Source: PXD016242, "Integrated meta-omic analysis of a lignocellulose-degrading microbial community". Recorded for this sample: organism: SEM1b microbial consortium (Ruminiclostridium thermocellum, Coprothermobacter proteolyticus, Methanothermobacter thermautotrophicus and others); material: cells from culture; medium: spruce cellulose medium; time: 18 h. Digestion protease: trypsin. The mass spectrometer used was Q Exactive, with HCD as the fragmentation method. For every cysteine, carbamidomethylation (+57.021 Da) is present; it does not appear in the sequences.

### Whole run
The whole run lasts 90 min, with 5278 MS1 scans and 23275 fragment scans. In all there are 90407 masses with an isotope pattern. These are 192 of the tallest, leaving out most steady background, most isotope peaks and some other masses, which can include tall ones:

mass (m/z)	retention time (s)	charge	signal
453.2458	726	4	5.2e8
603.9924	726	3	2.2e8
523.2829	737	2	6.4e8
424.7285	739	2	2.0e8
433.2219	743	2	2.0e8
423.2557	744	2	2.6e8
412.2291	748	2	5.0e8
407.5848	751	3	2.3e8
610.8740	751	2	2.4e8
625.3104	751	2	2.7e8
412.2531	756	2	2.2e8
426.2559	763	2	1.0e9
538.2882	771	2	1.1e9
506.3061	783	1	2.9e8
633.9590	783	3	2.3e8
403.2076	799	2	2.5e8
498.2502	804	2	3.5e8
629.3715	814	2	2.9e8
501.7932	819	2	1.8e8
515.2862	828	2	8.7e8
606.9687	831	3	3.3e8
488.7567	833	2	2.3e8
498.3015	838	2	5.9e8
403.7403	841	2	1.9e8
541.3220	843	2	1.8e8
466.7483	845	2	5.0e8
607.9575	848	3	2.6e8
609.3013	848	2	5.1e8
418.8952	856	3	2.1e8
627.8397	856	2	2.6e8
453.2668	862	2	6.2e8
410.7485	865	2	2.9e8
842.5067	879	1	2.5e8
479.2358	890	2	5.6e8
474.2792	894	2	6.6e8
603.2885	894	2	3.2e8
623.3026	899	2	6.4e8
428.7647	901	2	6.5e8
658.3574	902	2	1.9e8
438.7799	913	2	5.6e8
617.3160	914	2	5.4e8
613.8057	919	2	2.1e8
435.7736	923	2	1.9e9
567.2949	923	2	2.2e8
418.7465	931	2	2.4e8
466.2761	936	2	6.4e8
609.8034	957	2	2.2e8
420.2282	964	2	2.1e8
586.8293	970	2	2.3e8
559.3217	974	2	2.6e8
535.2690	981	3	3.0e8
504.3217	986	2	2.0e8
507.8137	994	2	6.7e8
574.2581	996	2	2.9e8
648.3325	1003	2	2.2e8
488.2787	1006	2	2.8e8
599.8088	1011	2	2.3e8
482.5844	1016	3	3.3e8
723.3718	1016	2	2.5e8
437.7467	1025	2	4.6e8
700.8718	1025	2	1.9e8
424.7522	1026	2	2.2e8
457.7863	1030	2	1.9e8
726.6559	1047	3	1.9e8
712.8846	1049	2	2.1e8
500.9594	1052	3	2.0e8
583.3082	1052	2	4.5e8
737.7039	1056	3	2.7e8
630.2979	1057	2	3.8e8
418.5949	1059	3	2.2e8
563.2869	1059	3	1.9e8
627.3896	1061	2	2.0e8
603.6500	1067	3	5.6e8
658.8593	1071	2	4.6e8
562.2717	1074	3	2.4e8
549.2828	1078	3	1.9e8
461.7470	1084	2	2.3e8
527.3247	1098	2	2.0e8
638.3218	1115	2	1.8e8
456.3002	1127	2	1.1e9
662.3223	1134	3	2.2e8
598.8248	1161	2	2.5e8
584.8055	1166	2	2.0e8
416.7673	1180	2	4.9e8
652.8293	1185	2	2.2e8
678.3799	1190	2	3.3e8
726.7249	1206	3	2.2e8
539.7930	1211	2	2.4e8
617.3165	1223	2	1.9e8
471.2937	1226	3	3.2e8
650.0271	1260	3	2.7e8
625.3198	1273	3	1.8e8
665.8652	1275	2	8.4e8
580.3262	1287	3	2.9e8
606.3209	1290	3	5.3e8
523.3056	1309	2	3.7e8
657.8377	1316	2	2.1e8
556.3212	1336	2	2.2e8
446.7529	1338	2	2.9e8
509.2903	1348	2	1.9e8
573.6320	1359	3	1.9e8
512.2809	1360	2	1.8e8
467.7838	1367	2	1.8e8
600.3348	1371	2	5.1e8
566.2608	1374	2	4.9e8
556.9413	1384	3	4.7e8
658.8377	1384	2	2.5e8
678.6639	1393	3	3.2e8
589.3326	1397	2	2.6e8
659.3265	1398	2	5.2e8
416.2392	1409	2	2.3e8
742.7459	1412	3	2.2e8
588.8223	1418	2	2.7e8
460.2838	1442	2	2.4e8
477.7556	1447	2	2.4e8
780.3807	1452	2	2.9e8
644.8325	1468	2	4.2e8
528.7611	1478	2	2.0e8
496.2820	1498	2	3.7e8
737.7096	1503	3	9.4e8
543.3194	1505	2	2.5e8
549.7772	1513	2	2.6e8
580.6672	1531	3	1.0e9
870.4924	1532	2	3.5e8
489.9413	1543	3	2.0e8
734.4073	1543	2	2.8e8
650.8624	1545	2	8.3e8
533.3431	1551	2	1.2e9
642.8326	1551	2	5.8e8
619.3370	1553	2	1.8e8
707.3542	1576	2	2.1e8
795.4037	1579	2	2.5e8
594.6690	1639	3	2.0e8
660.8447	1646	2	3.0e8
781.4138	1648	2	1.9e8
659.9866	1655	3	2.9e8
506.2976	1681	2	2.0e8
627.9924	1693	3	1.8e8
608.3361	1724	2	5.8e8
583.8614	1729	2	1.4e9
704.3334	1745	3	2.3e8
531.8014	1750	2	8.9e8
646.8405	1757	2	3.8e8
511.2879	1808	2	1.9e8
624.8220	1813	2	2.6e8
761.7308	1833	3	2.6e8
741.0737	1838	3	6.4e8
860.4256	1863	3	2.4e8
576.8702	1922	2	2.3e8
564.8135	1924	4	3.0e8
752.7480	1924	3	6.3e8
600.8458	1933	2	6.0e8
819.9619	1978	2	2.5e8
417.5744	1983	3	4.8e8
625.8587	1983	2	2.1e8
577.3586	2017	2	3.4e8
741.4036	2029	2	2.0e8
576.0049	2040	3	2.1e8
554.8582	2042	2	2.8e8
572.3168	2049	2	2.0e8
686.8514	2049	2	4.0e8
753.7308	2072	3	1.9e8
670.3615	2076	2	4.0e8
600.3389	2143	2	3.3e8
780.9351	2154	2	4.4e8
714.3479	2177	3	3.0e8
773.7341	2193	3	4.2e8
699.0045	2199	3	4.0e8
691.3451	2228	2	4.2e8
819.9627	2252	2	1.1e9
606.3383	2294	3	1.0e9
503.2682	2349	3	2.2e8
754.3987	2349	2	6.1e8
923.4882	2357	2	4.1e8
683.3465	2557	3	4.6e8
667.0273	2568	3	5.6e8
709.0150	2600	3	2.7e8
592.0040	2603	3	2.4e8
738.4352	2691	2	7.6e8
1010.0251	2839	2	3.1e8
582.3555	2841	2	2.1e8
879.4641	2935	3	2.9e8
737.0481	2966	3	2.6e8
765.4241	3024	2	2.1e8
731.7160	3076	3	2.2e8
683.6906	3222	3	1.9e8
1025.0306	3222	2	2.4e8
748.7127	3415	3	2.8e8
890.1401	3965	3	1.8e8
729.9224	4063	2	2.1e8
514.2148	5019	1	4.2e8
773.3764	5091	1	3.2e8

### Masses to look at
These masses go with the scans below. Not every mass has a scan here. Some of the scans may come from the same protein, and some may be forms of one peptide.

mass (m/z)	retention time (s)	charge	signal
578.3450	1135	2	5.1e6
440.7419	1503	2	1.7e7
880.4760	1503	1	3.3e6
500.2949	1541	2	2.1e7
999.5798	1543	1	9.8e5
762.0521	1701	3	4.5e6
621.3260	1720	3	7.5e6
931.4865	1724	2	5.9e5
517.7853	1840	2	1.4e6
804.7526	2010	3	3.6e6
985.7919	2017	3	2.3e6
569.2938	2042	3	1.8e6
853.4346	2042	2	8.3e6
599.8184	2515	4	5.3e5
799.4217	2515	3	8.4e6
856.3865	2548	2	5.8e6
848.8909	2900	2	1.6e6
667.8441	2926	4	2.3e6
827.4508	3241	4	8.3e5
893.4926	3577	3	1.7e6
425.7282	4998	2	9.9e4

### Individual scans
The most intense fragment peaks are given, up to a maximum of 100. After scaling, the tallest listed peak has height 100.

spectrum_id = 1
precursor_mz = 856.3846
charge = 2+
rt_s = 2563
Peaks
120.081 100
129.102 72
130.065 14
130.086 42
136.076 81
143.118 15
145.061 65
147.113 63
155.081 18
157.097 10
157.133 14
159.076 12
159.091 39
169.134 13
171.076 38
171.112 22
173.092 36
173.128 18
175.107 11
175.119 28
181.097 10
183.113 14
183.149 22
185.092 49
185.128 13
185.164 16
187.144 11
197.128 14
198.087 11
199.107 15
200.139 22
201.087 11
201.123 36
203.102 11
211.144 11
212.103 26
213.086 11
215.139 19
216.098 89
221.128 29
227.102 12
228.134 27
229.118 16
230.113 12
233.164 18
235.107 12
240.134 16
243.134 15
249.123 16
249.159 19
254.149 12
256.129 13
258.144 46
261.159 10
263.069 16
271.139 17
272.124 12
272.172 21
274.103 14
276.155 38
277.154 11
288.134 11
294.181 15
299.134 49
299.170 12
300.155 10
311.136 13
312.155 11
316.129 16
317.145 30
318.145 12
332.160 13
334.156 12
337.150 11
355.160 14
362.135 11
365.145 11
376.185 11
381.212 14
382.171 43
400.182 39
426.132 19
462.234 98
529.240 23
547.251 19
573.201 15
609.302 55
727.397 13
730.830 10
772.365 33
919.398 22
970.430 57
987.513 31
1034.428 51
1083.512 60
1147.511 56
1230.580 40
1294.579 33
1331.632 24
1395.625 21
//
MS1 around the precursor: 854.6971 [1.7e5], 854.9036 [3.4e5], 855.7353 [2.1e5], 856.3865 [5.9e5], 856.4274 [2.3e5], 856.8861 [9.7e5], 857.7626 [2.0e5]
Annotated peaks:
y1 +K 147.113
y2 +E 276.155
y3 +W 462.234
y4 +F 609.302
y5 +Y 772.365
y6 +M(+15.99) 919.398
y7 +D 1034.428
y8 +L 1147.511
y9 +F 1294.579
y10 +T 1395.625
b2 +SG 145.061
b3 +A 216.098
b4 +T 317.145
y1-H2O 129.102
y1-NH3 130.086
y2-H2O 258.144
y7-CH4SO 970.430
y8-CH4SO 1083.512
y9-CH4SO 1230.580
y10-CH4SO 1331.632
b3-H2O 198.087
b4-H2O 299.134
b5-H2O 400.182
b6-H2O 547.251
int. AT-H2O 155.081
int. AT 173.092
int. TT-CO 175.107
int. TT-H2O 185.092
int. LD-CO 201.123
int. TT 203.102
int. GAT-H2O 212.103
int. TF-CO 221.128
int. LD 229.118
int. GAT 230.113
int. FL-CO 233.164
int. TF 249.123
int. FL 261.159
int. DM(+15.99) 263.069
int. WE-CO 288.134
int. YF 311.136
int. WE 316.129
int. FW 334.156
int. FLD 376.185
int. DM(+15.99)Y 426.132
int. DM(+15.99)YF 573.201
F immonium 120.081
Y immonium 136.076
W immonium 159.091
Peptide: SGATTFLDM(+15.99)YFWEK (confident, 99%)
Protein: Amidohydrolase family, putative (COPRO5265_0712, B5Y8G3, Coprothermobacter proteolyticus)

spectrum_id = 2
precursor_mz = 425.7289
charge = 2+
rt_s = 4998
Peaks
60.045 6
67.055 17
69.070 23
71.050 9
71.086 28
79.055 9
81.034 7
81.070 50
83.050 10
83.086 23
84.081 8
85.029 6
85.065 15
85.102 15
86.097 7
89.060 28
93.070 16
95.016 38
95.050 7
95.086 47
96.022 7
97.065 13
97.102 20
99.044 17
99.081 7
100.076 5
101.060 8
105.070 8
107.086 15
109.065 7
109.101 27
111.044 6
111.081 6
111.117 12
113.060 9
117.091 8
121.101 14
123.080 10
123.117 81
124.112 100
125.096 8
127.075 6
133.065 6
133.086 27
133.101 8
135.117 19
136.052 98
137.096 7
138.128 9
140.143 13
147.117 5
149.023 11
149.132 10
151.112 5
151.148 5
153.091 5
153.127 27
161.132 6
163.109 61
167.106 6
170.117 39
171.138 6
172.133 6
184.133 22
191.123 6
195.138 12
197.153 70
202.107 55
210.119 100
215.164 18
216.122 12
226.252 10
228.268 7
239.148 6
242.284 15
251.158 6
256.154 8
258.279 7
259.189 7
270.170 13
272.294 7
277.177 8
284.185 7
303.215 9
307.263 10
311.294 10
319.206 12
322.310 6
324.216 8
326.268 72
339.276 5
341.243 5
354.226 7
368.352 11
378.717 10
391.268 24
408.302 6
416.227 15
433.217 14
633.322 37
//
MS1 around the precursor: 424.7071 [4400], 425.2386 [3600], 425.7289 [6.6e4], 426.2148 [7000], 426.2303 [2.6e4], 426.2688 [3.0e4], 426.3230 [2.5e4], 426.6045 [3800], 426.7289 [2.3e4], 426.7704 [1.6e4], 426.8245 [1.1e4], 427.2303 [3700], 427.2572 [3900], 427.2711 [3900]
Annotated peaks: no ion series assigned
Peptide: no peptide assigned

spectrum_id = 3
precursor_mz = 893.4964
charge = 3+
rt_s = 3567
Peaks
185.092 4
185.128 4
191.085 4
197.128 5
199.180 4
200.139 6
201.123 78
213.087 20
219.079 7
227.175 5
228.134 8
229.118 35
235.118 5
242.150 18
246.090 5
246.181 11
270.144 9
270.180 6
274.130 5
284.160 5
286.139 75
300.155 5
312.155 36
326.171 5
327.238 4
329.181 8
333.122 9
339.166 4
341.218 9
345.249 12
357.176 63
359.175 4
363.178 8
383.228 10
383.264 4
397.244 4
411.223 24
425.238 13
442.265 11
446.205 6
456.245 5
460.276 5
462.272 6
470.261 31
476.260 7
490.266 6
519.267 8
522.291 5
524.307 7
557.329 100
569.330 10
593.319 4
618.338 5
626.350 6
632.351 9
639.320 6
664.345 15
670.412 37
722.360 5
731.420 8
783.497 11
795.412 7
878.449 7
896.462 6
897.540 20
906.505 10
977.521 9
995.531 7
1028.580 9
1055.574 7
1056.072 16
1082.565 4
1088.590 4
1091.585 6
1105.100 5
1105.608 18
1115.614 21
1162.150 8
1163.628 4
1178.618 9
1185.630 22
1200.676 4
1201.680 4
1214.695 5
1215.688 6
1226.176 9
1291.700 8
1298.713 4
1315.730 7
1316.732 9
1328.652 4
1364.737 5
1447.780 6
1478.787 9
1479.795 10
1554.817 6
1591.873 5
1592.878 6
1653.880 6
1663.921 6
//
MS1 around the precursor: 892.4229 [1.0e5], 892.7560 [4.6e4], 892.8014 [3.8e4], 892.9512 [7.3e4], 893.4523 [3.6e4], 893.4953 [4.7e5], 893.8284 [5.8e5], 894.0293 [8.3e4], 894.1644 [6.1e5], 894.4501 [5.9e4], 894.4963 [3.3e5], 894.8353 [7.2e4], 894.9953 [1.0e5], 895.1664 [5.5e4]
Annotated peaks:
y2 +VK 246.181
y3 +V 345.249
y4 +D 460.276
y5 +P 557.329
y6 +L 670.412
y7 +I 783.497
y8 +N 897.540
y9 +M 1028.580
y10 +S 1115.614
y12 +TV 1315.730
y13 +Y 1478.787
y14 +L 1591.873
y18 2+ 977.521
y20 2+ +GV 1055.574
y21 2+ +V 1105.100
b2 +DL 229.118
b3 +G 286.139
b4 +A 357.176
b5 +L 470.261
b6 +V 569.330
b7 +G 626.350
b13 1200.676
y3-H2O 327.238
y4-H2O 442.265
b4-H2O 339.166
a2 201.123
a4 329.181
int. PD-CO 185.092
int. AL 185.128
int. SM-CO 191.085
int. IL-CO 199.180
int. NI-CO 200.139
int. PD 213.087
int. SM 219.079
int. IL 227.175
int. NI 228.134
int. PH 235.118
int. LGA 242.150
int. MN 246.090
int. LVG 270.180
int. PDV 312.155
int. LPD 326.171
int. SMN 333.122
int. NIL 341.218
int. MNI 359.175
int. GPHA 363.178
int. PDVV 411.223
int. LPDV 425.238
int. SMNI 446.205
y20 2+ M+1 1056.072
b13 M+1 1201.680
y12 M+1 1316.732
y13 M+1 1479.795
y14 M+1 1592.878
Peptide: DLGALVGVGPHALYTVSMNILPDVVK (fairly confident, 90%)
Protein: Amidohydrolase family, putative (COPRO5265_0712, B5Y8G3, Coprothermobacter proteolyticus)
Probable co-eluting peptide: LGYGVLPPDLVPWFSK (2+), giving b5 490.266, y5 664.345, y10 1185.630, y11 1298.713

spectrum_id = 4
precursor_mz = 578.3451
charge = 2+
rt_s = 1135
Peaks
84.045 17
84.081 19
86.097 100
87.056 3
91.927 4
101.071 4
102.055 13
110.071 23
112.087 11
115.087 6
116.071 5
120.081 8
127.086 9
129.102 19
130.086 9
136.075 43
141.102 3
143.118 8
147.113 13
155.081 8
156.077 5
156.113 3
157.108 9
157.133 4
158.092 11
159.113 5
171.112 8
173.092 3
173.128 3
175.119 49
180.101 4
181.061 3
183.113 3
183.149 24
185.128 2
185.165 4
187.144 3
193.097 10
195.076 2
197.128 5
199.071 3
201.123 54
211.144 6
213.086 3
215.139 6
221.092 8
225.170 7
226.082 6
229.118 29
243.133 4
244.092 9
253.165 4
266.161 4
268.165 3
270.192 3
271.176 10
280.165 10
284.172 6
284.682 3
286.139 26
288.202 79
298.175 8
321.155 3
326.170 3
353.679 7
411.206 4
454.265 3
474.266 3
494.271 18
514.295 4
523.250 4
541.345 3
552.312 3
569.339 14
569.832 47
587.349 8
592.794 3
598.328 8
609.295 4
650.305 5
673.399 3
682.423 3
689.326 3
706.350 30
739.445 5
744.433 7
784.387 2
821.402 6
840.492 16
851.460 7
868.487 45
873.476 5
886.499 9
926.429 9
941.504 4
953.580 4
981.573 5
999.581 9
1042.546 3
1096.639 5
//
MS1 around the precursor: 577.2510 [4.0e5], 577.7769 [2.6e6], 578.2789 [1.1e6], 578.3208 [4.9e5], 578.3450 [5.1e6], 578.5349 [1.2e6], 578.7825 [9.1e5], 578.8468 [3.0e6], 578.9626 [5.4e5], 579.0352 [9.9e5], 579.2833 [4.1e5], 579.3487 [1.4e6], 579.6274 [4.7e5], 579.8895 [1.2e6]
Annotated peaks:
y1 +R 175.119
y2 +I 288.202
y4 +GE 474.266
y5 +L 587.349
y8 +GLE 886.499
y9 +L 999.581
b2 +RL 270.192
b5 +GLE 569.339
b6 +L 682.423
b7 +G 739.445
b8 +E 868.487
b9 +I 981.573
y1-H2O 157.108
y1-NH3 158.092
y2-NH3 271.176
b2-NH3 253.165
b5-NH3 552.312
b8-NH3 851.460
a5 541.345
a8 840.492
a9 953.580
p-NH3 2+ 569.832
E-H2O immonium 84.045
L/I immonium 86.097
E immonium 102.055
R-NH3 immonium 112.087
Peptide: RLGLELGEIR (confident, 99%)
Protein: Amidohydrolase family, putative (COPRO5265_0712, B5Y8G3, Coprothermobacter proteolyticus)
Probable co-eluting peptide: DLGYPDGVYR (2+), giving b2 229.118, b3 286.139, y4 494.271, y5 609.295, y6 706.350, y8 926.429

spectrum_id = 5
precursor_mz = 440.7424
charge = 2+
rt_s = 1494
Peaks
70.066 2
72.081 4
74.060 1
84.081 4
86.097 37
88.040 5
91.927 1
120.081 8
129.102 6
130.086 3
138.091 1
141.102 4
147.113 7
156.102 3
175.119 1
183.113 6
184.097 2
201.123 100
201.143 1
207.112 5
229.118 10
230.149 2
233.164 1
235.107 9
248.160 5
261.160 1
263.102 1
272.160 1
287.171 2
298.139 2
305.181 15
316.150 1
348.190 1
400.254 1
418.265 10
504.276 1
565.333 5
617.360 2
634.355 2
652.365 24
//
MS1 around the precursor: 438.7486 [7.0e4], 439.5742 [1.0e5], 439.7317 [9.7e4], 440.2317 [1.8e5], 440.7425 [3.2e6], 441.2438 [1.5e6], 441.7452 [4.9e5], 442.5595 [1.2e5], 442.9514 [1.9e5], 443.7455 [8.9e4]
Annotated peaks:
y1 +K 147.113
y2 +T 248.160
y3 +G 305.181
y4 +L 418.265
y5 +F 565.333
y6 +S 652.365
b2 +DL 229.118
b3 +S 316.150
y1-H2O 129.102
y1-NH3 130.086
y2-H2O 230.149
y3-H2O 287.171
y4-H2O 400.254
y6-H2O 634.355
b3-H2O 298.139
a1 88.040
a2 201.123
int. SF-CO 207.112
int. FL-CO 233.164
int. SF 235.107
int. FL 261.160
int. LGT 272.160
int. LSF 348.190
T immonium 74.060
K-NH3 immonium 84.081
L/I immonium 86.097
F immonium 120.081
Peptide: DLSFLGTK (confident, 99%)
Protein: Amidohydrolase family, putative (COPRO5265_0712, B5Y8G3, Coprothermobacter proteolyticus)

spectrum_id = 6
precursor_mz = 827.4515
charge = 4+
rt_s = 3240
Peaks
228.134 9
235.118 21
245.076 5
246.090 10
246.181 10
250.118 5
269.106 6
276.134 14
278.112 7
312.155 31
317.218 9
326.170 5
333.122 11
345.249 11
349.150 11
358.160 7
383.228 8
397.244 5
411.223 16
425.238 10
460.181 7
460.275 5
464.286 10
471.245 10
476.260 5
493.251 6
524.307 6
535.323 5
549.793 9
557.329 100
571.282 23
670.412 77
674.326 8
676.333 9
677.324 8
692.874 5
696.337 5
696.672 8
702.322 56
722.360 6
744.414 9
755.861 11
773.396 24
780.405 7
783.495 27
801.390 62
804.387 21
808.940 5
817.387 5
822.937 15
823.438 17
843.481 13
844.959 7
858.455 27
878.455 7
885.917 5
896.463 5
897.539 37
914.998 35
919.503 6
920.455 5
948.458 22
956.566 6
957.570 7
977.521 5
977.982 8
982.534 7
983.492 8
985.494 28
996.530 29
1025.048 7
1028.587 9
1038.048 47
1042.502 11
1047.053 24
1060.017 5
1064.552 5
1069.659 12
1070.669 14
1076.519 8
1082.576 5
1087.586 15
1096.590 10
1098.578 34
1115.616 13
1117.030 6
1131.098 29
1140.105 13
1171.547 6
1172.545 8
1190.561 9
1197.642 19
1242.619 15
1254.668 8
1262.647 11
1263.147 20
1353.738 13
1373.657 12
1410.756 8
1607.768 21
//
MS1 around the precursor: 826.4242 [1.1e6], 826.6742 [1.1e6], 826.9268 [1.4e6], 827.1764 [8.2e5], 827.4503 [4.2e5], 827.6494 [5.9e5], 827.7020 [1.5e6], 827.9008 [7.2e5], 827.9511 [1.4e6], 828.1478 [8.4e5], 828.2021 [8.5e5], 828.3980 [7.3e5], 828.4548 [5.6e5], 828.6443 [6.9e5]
Compared with scan 3, the neutral mass is about 628.31 Da heavier. Recurring here: scan 3's y4, y5, y6, y7, y8, y9, y10 and y18 2+. Moved by the same mass: that scan's b4 to 985.494 (b9 here), b5 to 1098.578 (b10 here), b6 to 1197.642 (b11 here), b7 to 1254.668 (b12 here).
Annotated peaks:
y2 +VK 246.181
y3 +V 345.249
y4 +D 460.275
y5 +P 557.329
y6 +L 670.412
y7 +I 783.495
y8 +N 897.539
y9 +M 1028.587
y10 +S 1115.616
y18 2+ 977.521
b9 985.494
b9 2+ 493.251
b10 +L 1098.578
b10 2+ 549.793
b11 +V 1197.642
b12 +G 1254.668
b13 +V 1353.738
b14 +G 1410.756
b16 2+ +PH 822.937
b17 2+ +A 858.455
b18 2+ +L 914.998
b19 2+ +Y 996.530
b20 2+ +T 1047.053
b21 2+ +V 1096.590
b22 2+ +S 1140.105
b24 2+ +MN 1262.647
y15-NH3 2+ 823.438
b20-H2O 2+ 1038.048
b21-H2O 2+ 1087.586
b22-H2O 2+ 1131.098
int. NI 228.134
int. PH 235.118
int. MN 246.090
int. PDV 312.155
int. LPD 326.170
int. SMN 333.122
int. PDVV 411.223
int. LPDV 425.238
b24 2+ M+1 1263.147
Peptide: TEELRDLGALVGVGPHALYTVSMNILPDVVK (confident, 99%)
Protein: Amidohydrolase family, putative (COPRO5265_0712, B5Y8G3, Coprothermobacter proteolyticus)
Probable co-eluting peptide: DRDIAMVFQNYALYPHMTVFDNMAFGLK (4+), giving y3 317.218, y4 464.286, y5 535.323, b5 571.282, b6 702.322, y7 780.405, b7 801.390, b8 948.458, y9 1042.502, b9 1076.519, b10 1190.561, y11 1242.619, y12 1373.657, y14 1607.768

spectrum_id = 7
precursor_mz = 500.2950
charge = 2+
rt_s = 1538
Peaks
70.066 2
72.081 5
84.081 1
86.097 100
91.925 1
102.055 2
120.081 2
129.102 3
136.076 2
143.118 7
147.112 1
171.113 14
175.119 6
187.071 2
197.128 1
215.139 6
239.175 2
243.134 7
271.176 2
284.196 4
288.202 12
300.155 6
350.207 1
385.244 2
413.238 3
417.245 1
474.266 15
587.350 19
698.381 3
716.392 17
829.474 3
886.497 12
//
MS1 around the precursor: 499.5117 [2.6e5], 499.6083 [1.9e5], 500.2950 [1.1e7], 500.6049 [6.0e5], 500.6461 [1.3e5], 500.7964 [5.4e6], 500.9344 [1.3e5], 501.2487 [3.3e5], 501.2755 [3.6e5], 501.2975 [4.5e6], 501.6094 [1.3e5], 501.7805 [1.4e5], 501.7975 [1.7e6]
Compared with scan 4, this peptide measures about 156.10 Da lighter. Shared peaks include scan 4's y1, y2, y4, y5 and y8. Moved by the same mass: that scan's b5 to 413.238 (b4 here).
Annotated peaks:
y1 +R 175.119
y2 +I 288.202
y3 +E 417.245
y4 +G 474.266
y5 +L 587.350
y6 +E 716.392
y7 +L 829.474
y8 +G 886.497
b2 +LG 171.113
b3 +L 284.196
b4 +E 413.238
y2-NH3 271.176
y6-H2O 698.381
a2 143.118
a4 385.244
int. GE 187.071
int. LE-CO 215.139
int. LE 243.134
int. GLE 300.155
L/I immonium 86.097
E immonium 102.055
Peptide: LGLELGEIR (confident, 99%)
Protein: Amidohydrolase family, putative (COPRO5265_0712, B5Y8G3, Coprothermobacter proteolyticus)

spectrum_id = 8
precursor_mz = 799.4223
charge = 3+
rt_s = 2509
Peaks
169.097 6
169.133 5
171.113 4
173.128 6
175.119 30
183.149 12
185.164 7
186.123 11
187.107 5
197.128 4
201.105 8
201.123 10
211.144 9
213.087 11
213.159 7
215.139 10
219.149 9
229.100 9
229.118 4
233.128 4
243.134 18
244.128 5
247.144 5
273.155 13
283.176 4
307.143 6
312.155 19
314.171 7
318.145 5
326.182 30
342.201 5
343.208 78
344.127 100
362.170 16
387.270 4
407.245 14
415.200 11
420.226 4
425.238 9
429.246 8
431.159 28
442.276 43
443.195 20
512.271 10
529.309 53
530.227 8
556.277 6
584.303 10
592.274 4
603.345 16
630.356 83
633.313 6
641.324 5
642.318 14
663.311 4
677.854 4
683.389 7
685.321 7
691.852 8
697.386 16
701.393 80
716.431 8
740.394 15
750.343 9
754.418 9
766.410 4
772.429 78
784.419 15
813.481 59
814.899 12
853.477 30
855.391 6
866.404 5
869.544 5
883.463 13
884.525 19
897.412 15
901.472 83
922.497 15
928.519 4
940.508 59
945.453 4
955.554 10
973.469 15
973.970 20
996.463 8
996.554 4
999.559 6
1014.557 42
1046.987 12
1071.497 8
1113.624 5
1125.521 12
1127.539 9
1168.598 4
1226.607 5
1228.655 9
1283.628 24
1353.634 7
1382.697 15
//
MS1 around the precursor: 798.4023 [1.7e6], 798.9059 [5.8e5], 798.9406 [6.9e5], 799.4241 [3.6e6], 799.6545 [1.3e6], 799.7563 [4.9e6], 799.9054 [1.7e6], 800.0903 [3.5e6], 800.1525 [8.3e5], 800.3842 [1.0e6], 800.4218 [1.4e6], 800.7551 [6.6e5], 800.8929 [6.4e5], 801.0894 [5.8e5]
Annotated peaks:
y1 +R 175.119
y3 +PA 343.208
y4 +V 442.276
y5 +S 529.309
y6 +T 630.356
y7 +A 701.393
y8 +A 772.429
y9 +E 901.472
y10 +L 1014.557
y11 +V 1113.624
y12 +D 1228.655
b3 +GVS 244.128
b5 +GK 429.246
b7 +PD 641.324
b8 +V 740.394
b9 +L 853.477
b10 +S 940.508
b12 +PM 1168.598
b13 +D 1283.628
b13 2+ 642.318
b14 +V 1382.697
b14 2+ 691.852
y3-NH3 326.182
y7-H2O 683.389
y8-H2O 754.418
y9-H2O 883.463
y10-H2O 996.554
b10-H2O 922.497
b13-H2O 2+ 633.313
int. PA 169.097
int. VP-CO 169.133
int. LS-CO 173.128
int. VL-CO 185.164
int. GK 186.123
int. VS 187.107
int. VP 197.128
int. PM-CO 201.105
int. LS 201.123
int. PD 213.087
int. VL 213.159
int. LE-CO 215.139
int. PM 229.100
int. LE 243.134
int. SGK 273.155
int. GKP 283.176
int. PDV 312.155
int. LEA 314.171
int. VLE 342.201
int. PMD 344.127
int. PDVL 425.238
int. SPMD 431.159
int. PMDV 443.195
int. PDVLS 512.271
int. PMDVL 556.277
int. PMDVLE 685.321
Peptide: GVSGKPDVLSPMDVLEAATSVPAR (confident, 99%)
Protein: Amidohydrolase family, putative (COPRO5265_0712, B5Y8G3, Coprothermobacter proteolyticus)
Probable co-eluting peptide: LPFTYKDDLRDTYPYGM(+15.99)FAAPLSEIVR (4+), giving b2 211.144, y3 387.270, y5 603.345, y6 716.431, y7 813.481, y9 955.554

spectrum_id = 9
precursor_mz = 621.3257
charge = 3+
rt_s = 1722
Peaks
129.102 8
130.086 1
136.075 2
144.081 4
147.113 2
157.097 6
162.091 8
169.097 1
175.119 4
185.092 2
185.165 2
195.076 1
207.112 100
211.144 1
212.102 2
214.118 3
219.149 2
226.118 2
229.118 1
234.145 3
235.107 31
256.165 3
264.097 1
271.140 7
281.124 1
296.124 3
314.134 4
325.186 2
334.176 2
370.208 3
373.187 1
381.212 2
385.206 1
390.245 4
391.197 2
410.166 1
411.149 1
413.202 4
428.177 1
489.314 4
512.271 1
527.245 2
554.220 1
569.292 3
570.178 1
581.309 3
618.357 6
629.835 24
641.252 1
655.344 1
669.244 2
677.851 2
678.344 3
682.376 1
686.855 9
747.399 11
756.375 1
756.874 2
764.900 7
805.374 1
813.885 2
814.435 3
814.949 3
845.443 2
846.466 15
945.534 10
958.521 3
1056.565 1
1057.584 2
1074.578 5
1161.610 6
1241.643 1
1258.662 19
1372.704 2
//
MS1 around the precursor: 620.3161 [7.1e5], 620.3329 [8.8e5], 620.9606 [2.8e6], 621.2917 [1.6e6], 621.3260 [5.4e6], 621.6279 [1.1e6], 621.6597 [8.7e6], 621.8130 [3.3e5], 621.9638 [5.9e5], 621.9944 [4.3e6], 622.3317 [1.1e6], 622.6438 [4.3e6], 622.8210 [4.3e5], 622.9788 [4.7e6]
Annotated peaks:
y1 +R 175.119
y3 +SK 390.245
y4 +V 489.314
y5 +E 618.357
y6 +E 747.399
y7 +V 846.466
y8 +V 945.534
y9 +E 1074.578
y10 +S 1161.610
y10 2+ 581.309
y11 +P 1258.662
y11 2+ 629.835
y12 +N 1372.704
y12 2+ 686.855
y14 2+ +GV 764.900
y15 2+ +V 814.435
b2 +SF 235.107
b3 +V 334.176
b4 +G 391.197
y9-H2O 1056.565
y11-NH3 1241.643
y12-H2O 2+ 677.851
y12-NH3 2+ 678.344
b4-H2O 373.187
a2 207.112
int. VG-CO 129.102
int. VG 157.097
int. PS 185.092
int. NP 212.102
int. VN 214.118
int. EV 229.118
int. VGV 256.165
int. GVN 271.140
int. PSE-H2O 296.124
int. PSE 314.134
int. VGVN 370.208
int. PSEV 413.202
int. NPSE 428.177
int. PSEVV 512.271
Peptide: SFVGVNPSEVVEEVSKR (confident, 99%)
Protein: Amidohydrolase family, putative (COPRO5265_0712, B5Y8G3, Coprothermobacter proteolyticus)

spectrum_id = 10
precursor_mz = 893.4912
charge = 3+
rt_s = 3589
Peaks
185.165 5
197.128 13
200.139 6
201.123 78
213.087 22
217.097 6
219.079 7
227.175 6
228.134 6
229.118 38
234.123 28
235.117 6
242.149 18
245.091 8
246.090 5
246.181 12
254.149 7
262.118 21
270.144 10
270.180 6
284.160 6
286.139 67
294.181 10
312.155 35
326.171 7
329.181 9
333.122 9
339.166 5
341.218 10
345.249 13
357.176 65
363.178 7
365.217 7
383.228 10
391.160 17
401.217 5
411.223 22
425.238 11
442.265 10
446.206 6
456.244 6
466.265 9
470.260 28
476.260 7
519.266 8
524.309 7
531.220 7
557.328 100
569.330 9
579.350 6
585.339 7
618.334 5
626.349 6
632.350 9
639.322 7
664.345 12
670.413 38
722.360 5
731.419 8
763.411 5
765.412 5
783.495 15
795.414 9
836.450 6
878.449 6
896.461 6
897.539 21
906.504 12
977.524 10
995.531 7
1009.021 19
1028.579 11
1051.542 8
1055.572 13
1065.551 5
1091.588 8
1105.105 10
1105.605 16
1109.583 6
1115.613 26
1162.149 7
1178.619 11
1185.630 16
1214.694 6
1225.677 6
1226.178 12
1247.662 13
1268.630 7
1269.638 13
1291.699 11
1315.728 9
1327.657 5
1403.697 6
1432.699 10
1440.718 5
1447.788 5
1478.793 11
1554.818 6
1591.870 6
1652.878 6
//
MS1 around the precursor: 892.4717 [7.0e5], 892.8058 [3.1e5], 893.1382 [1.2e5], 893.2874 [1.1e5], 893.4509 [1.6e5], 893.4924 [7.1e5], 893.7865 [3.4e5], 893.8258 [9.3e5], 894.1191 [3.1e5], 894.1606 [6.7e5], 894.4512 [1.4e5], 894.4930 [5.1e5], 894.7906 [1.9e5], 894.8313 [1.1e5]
Same precursor as scan 3 and at about the same time. Recurring here: scan 3's y9, y10, y12, y13, y14, y18 2+, y20 2+ and y21 2+.
Annotated peaks:
y2 +VK 246.181
y3 +V 345.249
y5 +PD 557.328
y6 +L 670.413
y7 +I 783.495
y8 +N 897.539
y9 +M 1028.579
y10 +S 1115.613
y12 +TV 1315.728
y13 +Y 1478.793
y14 +L 1591.870
y18 2+ 977.524
y20 2+ +GV 1055.572
y21 2+ +V 1105.105
y24 2+ +GAL 1225.677
b2 +DL 229.118
b3 +G 286.139
b4 +A 357.176
b5 +L 470.260
b6 +V 569.330
b7 +G 626.349
y4-H2O 442.265
b4-H2O 339.166
a2 201.123
a4 329.181
int. NI-CO 200.139
int. PD 213.087
int. SM 219.079
int. IL 227.175
int. NI 228.134
int. PH 235.117
int. LGA 242.149
int. MN 246.090
int. VGP 254.149
int. LVG 270.180
int. PDV 312.155
int. LPD 326.171
int. SMN 333.122
int. NIL 341.218
int. GPHA 363.178
int. PDVV 411.223
int. LPDV 425.238
int. SMNI 446.206
y21 2+ M+1 1105.605
y24 2+ M+1 1226.178
Peptide: DLGALVGVGPHALYTVSMNILPDVVK (confident, 99%)
Protein: Amidohydrolase family, putative (COPRO5265_0712, B5Y8G3, Coprothermobacter proteolyticus)

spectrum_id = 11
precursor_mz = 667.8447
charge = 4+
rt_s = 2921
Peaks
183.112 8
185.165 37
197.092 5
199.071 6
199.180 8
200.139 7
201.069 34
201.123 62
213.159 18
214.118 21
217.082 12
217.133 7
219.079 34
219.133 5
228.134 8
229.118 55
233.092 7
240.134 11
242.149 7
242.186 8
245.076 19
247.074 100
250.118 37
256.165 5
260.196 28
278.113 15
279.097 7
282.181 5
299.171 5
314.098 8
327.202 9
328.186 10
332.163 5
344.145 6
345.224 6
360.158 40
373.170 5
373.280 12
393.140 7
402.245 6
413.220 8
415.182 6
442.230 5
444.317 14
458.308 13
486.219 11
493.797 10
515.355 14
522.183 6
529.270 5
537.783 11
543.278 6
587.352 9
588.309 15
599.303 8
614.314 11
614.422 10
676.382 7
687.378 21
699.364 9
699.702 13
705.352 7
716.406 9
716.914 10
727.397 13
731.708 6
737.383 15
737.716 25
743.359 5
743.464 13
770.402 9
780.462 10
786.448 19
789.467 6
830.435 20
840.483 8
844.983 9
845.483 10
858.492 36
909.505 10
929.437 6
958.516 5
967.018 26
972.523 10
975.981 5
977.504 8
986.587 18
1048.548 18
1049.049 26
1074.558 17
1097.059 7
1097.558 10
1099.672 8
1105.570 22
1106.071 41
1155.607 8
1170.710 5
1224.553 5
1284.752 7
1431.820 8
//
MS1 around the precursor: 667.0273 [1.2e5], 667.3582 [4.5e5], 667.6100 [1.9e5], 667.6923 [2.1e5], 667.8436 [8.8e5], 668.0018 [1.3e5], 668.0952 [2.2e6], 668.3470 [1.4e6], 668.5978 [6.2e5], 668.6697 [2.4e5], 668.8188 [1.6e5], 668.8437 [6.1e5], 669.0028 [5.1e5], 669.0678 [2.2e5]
Annotated peaks:
y2 +IK 260.196
y3 +L 373.280
y4 +A 444.317
y5 +A 515.355
y6 +V 614.422
y7 +E 743.464
y8 +D 858.492
y9 +K 986.587
y9 2+ 493.797
y10 +L 1099.672
y11 +A 1170.710
y12 +N 1284.752
y13 +F 1431.820
y14 2+ +K 780.462
y15 2+ +E 844.983
y16 2+ +E 909.505
y17 2+ +D 967.018
y18 2+ +Y 1048.548
y18 3+ 699.364
y19 2+ +N 1105.570
y19 3+ 737.383
y20 3+ +V 770.402
b2 +MD 247.074
b3 +L 360.158
y2-H2O 242.186
y8-H2O 840.483
y19-NH3 2+ 1097.059
a2 219.079
a3 332.163
int. VAA 242.149
int. AAL 256.165
int. NAL 299.171
int. LVN 327.202
int. DLV 328.186
int. DEV 344.145
int. KDE 373.170
int. NYD 393.140
int. DEVA 415.182
int. DLVN 442.230
int. NYDE 522.183
y18 3+ M+1 699.702
y19 3+ M+1 737.716
y15 2+ M+1 845.483
y18 2+ M+1 1049.049
y19-NH3 2+ M+1 1097.558
y19 2+ M+1 1106.071
Peptide: MDLVNYDEEKFNALKDEVAALIK (confident, 99%)
Protein: Elongation factor 1-alpha (tuf, O27132, Methanothermobacter thermautotrophicus)
Probable co-eluting peptide: DESVESGVNLWVVADNIR (3+), giving b2 245.076, y3 402.245, y5 588.309, y6 687.378, y7 786.448, y8 972.523

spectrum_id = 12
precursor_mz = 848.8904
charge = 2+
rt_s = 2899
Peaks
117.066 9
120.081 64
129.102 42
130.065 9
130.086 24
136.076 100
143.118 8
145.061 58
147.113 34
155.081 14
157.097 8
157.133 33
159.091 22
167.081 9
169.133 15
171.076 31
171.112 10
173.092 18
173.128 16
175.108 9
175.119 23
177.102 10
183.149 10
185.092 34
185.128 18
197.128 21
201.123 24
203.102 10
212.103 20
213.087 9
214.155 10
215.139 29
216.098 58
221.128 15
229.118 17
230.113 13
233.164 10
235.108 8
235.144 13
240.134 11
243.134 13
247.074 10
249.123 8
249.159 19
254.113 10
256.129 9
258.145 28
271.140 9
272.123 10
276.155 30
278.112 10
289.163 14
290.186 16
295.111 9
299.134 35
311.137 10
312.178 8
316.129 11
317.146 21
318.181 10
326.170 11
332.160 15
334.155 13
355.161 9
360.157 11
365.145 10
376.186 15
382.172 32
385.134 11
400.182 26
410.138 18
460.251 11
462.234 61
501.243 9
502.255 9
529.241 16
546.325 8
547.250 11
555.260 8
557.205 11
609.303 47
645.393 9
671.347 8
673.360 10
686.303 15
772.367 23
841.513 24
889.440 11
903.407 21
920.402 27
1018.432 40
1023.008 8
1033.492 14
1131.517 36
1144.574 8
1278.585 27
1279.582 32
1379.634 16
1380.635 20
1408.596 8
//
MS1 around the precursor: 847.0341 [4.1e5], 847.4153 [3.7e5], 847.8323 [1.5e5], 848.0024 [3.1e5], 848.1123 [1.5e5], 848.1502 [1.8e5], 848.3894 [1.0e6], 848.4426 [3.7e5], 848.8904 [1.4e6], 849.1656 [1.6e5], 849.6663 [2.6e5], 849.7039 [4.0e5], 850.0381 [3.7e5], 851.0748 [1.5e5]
Annotated peaks:
y1 +K 147.113
y2 +E 276.155
y3 +W 462.234
y4 +F 609.303
y5 +Y 772.367
y6 +M 903.407
y7 +D 1018.432
y8 +L 1131.517
y9 +F 1278.585
y10 +T 1379.634
b2 +SG 145.061
b3 +A 216.098
b4 +T 317.146
y1-H2O 129.102
y1-NH3 130.086
y2-H2O 258.145
b4-H2O 299.134
b5-H2O 400.182
b6-H2O 547.250
a2 117.066
int. AT-H2O 155.081
int. AT 173.092
int. TT-CO 175.108
int. TT-H2O 185.092
int. LD-CO 201.123
int. TT 203.102
int. GAT-H2O 212.103
int. TF-CO 221.128
int. LD 229.118
int. GAT 230.113
int. DM 247.074
int. TF 249.123
int. MY 295.111
int. YF 311.137
int. WE 316.129
int. FW 334.155
int. LDM 360.157
int. FLD 376.186
int. DMY 410.138
int. DMYF 557.205
F immonium 120.081
Y immonium 136.076
W immonium 159.091
y9 M+1 1279.582
y10 M+1 1380.635
Peptide: SGATTFLDMYFWEK selected as M+1 (confident, 99%)
Protein: Amidohydrolase family, putative (COPRO5265_0712, B5Y8G3, Coprothermobacter proteolyticus)

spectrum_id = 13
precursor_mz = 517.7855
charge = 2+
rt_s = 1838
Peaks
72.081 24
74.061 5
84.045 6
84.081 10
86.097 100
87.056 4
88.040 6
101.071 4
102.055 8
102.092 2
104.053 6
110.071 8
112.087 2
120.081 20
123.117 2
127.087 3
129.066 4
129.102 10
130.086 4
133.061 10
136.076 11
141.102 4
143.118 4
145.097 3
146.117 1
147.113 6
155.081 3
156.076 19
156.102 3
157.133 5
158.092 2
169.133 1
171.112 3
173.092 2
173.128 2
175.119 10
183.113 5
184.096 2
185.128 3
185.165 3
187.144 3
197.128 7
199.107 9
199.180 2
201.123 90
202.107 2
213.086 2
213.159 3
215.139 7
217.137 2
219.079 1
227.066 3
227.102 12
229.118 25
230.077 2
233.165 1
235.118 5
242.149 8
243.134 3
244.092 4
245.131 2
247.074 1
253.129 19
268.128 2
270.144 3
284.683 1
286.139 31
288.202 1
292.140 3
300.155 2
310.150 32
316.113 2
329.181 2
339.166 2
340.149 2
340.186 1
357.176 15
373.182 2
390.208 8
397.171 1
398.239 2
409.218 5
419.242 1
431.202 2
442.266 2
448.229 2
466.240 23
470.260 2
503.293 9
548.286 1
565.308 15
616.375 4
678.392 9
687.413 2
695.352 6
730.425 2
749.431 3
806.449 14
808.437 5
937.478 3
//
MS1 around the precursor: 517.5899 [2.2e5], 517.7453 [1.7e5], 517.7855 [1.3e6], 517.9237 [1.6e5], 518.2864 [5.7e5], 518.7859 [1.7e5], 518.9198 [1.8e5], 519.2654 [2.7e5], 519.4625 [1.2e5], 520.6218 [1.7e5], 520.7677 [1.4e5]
Compared with scan 10, this peptide measures about 1643.90 Da lighter. The peaks in common include scan 10's b2, b3, b4 and b5.
Annotated peaks:
y1 +H 156.076
y2 +P 253.129
y3 +G 310.150
y4 +V 409.218
y5 +G 466.240
y6 +V 565.308
y7 +L 678.392
y8 +A 749.431
y9 +G 806.449
b2 +DL 229.118
b3 +G 286.139
b4 +A 357.176
b5 +L 470.260
y2-H2O 235.118
y3-H2O 292.140
b3-H2O 268.128
b4-H2O 339.166
a1 88.040
a2 201.123
a4 329.181
a5 442.266
int. GA-CO 101.071
int. GP-CO 127.087
int. GA 129.066
int. LG-CO 143.118
int. GP 155.081
int. AL-CO 157.133
int. LG 171.112
int. AL 185.128
int. LV-CO 185.165
int. LV 213.159
int. LGA 242.149
V immonium 72.081
L/I immonium 86.097
H immonium 110.071
Peptide: DLGALVGVGPH (confident, 99%)
Protein: Amidohydrolase family, putative (COPRO5265_0712, B5Y8G3, Coprothermobacter proteolyticus)

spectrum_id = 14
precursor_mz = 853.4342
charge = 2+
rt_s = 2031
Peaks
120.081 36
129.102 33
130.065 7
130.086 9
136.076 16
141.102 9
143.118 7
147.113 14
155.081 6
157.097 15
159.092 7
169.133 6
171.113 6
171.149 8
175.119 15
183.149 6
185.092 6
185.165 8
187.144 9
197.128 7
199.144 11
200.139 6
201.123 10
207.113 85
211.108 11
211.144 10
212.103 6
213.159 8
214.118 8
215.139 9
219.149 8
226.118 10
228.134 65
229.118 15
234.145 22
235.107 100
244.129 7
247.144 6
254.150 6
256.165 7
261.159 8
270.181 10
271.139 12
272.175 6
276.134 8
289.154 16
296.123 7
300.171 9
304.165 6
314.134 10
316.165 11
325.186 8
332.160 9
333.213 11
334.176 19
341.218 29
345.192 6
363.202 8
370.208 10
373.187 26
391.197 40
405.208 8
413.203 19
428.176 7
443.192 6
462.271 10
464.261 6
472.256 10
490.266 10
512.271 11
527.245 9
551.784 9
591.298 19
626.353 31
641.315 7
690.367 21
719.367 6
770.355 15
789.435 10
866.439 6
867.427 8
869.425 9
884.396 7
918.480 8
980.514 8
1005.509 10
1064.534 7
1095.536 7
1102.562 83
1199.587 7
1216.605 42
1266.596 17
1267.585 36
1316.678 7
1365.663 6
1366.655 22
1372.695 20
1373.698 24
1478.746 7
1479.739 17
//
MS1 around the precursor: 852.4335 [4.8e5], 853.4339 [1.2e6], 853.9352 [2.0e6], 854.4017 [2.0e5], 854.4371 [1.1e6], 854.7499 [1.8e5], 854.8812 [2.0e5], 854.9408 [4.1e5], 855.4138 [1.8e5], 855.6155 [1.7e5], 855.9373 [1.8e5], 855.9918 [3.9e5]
Relative to scan 9, this peptide measures about 156.10 Da lighter. Shared peaks include scan 9's b2, b3 and b4. Shifted by that mass: that scan's y3 to 234.145 (y2 here), y4 to 333.213 (y3 here), y6 to 591.298 (y5 here), y7 to 690.367 (y6 here), y8 to 789.435 (y7 here).
Annotated peaks:
y1 +K 147.113
y2 +S 234.145
y3 +V 333.213
y5 +EE 591.298
y6 +V 690.367
y7 +V 789.435
y8 +E 918.480
y9 +S 1005.509
y10 +P 1102.562
y10 2+ 551.784
y11 +N 1216.605
y13 +GV 1372.695
b2 +SF 235.107
b3 +V 334.176
b4 +G 391.197
b5 +V 490.266
y1-H2O 129.102
y1-NH3 130.086
y11-NH3 1199.587
b3-H2O 316.165
b4-H2O 373.187
b5-H2O 472.256
a2 207.113
a4 363.202
a5 462.271
int. VG 157.097
int. VV-CO 171.149
int. PS 185.092
int. VV 199.144
int. EV-CO 201.123
int. EV-H2O 211.108
int. NP 212.103
int. VN 214.118
int. FV-CO 219.149
int. EV 229.118
int. FV 247.144
int. VGV 256.165
int. GVN 271.139
int. PSE-H2O 296.123
int. FVG 304.165
int. PSE 314.134
int. VGVN 370.208
int. PSEV 413.203
int. NPSE 428.176
int. PSEVV 512.271
int. PSEVVE 641.315
F immonium 120.081
y13 M+1 1373.698
Peptide: SFVGVNPSEVVEEVSK (confident, 99%)
Protein: Amidohydrolase family, putative (COPRO5265_0712, B5Y8G3, Coprothermobacter proteolyticus)

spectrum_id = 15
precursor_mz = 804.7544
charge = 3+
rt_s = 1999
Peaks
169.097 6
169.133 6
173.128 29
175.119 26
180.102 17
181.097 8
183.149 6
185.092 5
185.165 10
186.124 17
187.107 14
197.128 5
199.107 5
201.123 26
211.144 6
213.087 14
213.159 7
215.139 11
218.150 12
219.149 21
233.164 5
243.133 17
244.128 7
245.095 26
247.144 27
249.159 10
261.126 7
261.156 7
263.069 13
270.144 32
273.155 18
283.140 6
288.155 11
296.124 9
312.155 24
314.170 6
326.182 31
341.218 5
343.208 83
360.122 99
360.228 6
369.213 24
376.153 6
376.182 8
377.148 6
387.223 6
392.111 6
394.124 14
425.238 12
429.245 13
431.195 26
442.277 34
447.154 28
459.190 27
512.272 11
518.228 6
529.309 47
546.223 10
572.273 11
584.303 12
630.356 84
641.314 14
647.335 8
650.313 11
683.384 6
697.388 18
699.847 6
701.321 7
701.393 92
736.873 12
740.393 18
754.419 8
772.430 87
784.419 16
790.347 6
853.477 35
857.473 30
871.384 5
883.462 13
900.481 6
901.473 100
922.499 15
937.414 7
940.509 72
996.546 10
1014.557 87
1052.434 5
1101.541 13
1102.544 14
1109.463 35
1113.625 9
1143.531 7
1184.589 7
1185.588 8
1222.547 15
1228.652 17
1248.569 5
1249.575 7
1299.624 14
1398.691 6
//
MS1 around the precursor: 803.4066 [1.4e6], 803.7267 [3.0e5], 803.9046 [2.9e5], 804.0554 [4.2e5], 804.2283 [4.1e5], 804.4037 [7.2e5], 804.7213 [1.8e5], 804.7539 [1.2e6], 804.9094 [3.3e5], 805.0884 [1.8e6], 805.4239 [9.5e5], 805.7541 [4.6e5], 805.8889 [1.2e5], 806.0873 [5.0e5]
Against scan 8, this peptide measures about 16.00 Da heavier. Shared peaks include scan 8's y5, y6, y7, y8, y9, y10, y11 and y12. Moved by the same mass, divided by the ion's charge: that scan's b12 to 1184.589, b13 to 1299.624, b13 2+ to 650.313, b14 to 1398.691, b14 2+ to 699.847.
Annotated peaks:
y1 +R 175.119
y3 +PA 343.208
y4 +V 442.277
y5 +S 529.309
y6 +T 630.356
y7 +A 701.393
y8 +A 772.430
y9 +E 901.473
y10 +L 1014.557
y11 +V 1113.625
y12 +D 1228.652
y14 2+ +PM(+15.99) 736.873
b3 +GVS 244.128
b5 +GK 429.245
b8 +PDV 740.393
b9 +L 853.477
b10 +S 940.509
b12 +PM(+15.99) 1184.589
b13 +D 1299.624
b13 2+ 650.313
b14 +V 1398.691
b14 2+ 699.847
y3-NH3 326.182
y7-H2O 683.384
y8-H2O 754.419
y9-H2O 883.462
y10-H2O 996.546
b4-H2O 283.140
b10-H2O 922.499
int. PA 169.097
int. VP-CO 169.133
int. LS-CO 173.128
int. SP 185.092
int. VL-CO 185.165
int. GK 186.124
int. VS 187.107
int. VP 197.128
int. LS 201.123
int. PD 213.087
int. VL 213.159
int. LE-CO 215.139
int. LE 243.133
int. PM(+15.99) 245.095
int. M(+15.99)D 263.069
int. TSV-H2O 270.144
int. SGK 273.155
int. TSV 288.155
int. PDV 312.155
int. LEA 314.170
int. PM(+15.99)D 360.122
int. PDVL 425.238
int. SPM(+15.99)D 447.154
int. PM(+15.99)DV 459.190
int. PDVLS 512.272
int. PM(+15.99)DVL 572.273
int. PM(+15.99)DVLE 701.321
b12 M+1 1185.588
Peptide: GVSGKPDVLSPM(+15.99)DVLEAATSVPAR (confident, 99%)
Protein: Amidohydrolase family, putative (COPRO5265_0712, B5Y8G3, Coprothermobacter proteolyticus)

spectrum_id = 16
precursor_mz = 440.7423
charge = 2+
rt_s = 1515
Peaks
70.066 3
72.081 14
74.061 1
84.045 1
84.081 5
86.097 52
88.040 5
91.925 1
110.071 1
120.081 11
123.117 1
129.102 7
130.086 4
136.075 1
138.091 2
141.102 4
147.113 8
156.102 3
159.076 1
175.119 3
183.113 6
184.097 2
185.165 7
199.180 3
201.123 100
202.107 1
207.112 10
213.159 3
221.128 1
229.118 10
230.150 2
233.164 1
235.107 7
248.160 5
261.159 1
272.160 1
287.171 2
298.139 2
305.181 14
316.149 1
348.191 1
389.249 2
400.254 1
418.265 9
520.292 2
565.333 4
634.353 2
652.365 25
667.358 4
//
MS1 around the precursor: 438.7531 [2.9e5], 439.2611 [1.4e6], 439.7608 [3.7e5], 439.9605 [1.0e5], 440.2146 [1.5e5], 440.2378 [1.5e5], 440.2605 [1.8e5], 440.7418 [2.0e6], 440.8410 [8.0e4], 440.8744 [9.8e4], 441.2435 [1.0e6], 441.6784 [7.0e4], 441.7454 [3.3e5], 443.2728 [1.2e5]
The same precursor as scan 5 and at about the same time. The peaks in common include scan 5's b2, b3, y1, y2, y3, y4, y5 and y6.
Annotated peaks:
y1 +K 147.113
y2 +T 248.160
y3 +G 305.181
y4 +L 418.265
y5 +F 565.333
y6 +S 652.365
b2 +DL 229.118
b3 +S 316.149
y1-H2O 129.102
y1-NH3 130.086
y2-H2O 230.150
y3-H2O 287.171
y4-H2O 400.254
y6-H2O 634.353
b3-H2O 298.139
a1 88.040
a2 201.123
int. GT 159.076
int. SF-CO 207.112
int. FL-CO 233.164
int. SF 235.107
int. FL 261.159
int. LGT 272.160
int. LSF 348.191
T immonium 74.061
K-NH3 immonium 84.081
L/I immonium 86.097
F immonium 120.081
Peptide: DLSFLGTK (confident, 99%)
Protein: Amidohydrolase family, putative (COPRO5265_0712, B5Y8G3, Coprothermobacter proteolyticus)

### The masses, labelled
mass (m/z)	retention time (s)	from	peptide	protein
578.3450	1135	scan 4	RLGLELGEIR	Amidohydrolase family, putative (B5Y8G3)
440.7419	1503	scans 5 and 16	DLSFLGTK	Amidohydrolase family, putative (B5Y8G3)
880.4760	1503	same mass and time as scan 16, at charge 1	DLSFLGTK	Amidohydrolase family, putative (B5Y8G3)
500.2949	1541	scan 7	LGLELGEIR	Amidohydrolase family, putative (B5Y8G3)
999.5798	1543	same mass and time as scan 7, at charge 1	LGLELGEIR	Amidohydrolase family, putative (B5Y8G3)
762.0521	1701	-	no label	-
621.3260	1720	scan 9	SFVGVNPSEVVEEVSKR	Amidohydrolase family, putative (B5Y8G3)
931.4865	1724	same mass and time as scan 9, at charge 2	SFVGVNPSEVVEEVSKR	Amidohydrolase family, putative (B5Y8G3)
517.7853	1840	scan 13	DLGALVGVGPH	Amidohydrolase family, putative (B5Y8G3)
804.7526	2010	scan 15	GVSGKPDVLSPM(+15.99)DVLEAATSVPAR	Amidohydrolase family, putative (B5Y8G3)
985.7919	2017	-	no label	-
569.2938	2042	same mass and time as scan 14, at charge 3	SFVGVNPSEVVEEVSK	Amidohydrolase family, putative (B5Y8G3)
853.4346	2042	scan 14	SFVGVNPSEVVEEVSK	Amidohydrolase family, putative (B5Y8G3)
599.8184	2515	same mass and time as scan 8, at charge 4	GVSGKPDVLSPMDVLEAATSVPAR	Amidohydrolase family, putative (B5Y8G3)
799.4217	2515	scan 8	GVSGKPDVLSPMDVLEAATSVPAR	Amidohydrolase family, putative (B5Y8G3)
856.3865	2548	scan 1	SGATTFLDM(+15.99)YFWEK	Amidohydrolase family, putative (B5Y8G3)
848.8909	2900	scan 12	SGATTFLDMYFWEK selected as M+1	Amidohydrolase family, putative (B5Y8G3)
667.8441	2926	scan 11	MDLVNYDEEKFNALKDEVAALIK	tuf
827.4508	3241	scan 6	TEELRDLGALVGVGPHALYTVSMNILPDVVK	Amidohydrolase family, putative (B5Y8G3)
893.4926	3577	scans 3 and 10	DLGALVGVGPHALYTVSMNILPDVVK	Amidohydrolase family, putative (B5Y8G3)
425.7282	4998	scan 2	no label	-

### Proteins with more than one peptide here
- Scans 1, 3, 4, 5, 6, 7, 8, 9, 10, 12, 13, 14, 15 and 16: 10 peptides of Amidohydrolase family, putative (COPRO5265_0712, B5Y8G3, Coprothermobacter proteolyticus). These scans cover residues 106-119, 151-181, 238-245, 304-337 and 391-407 of its 418 residues.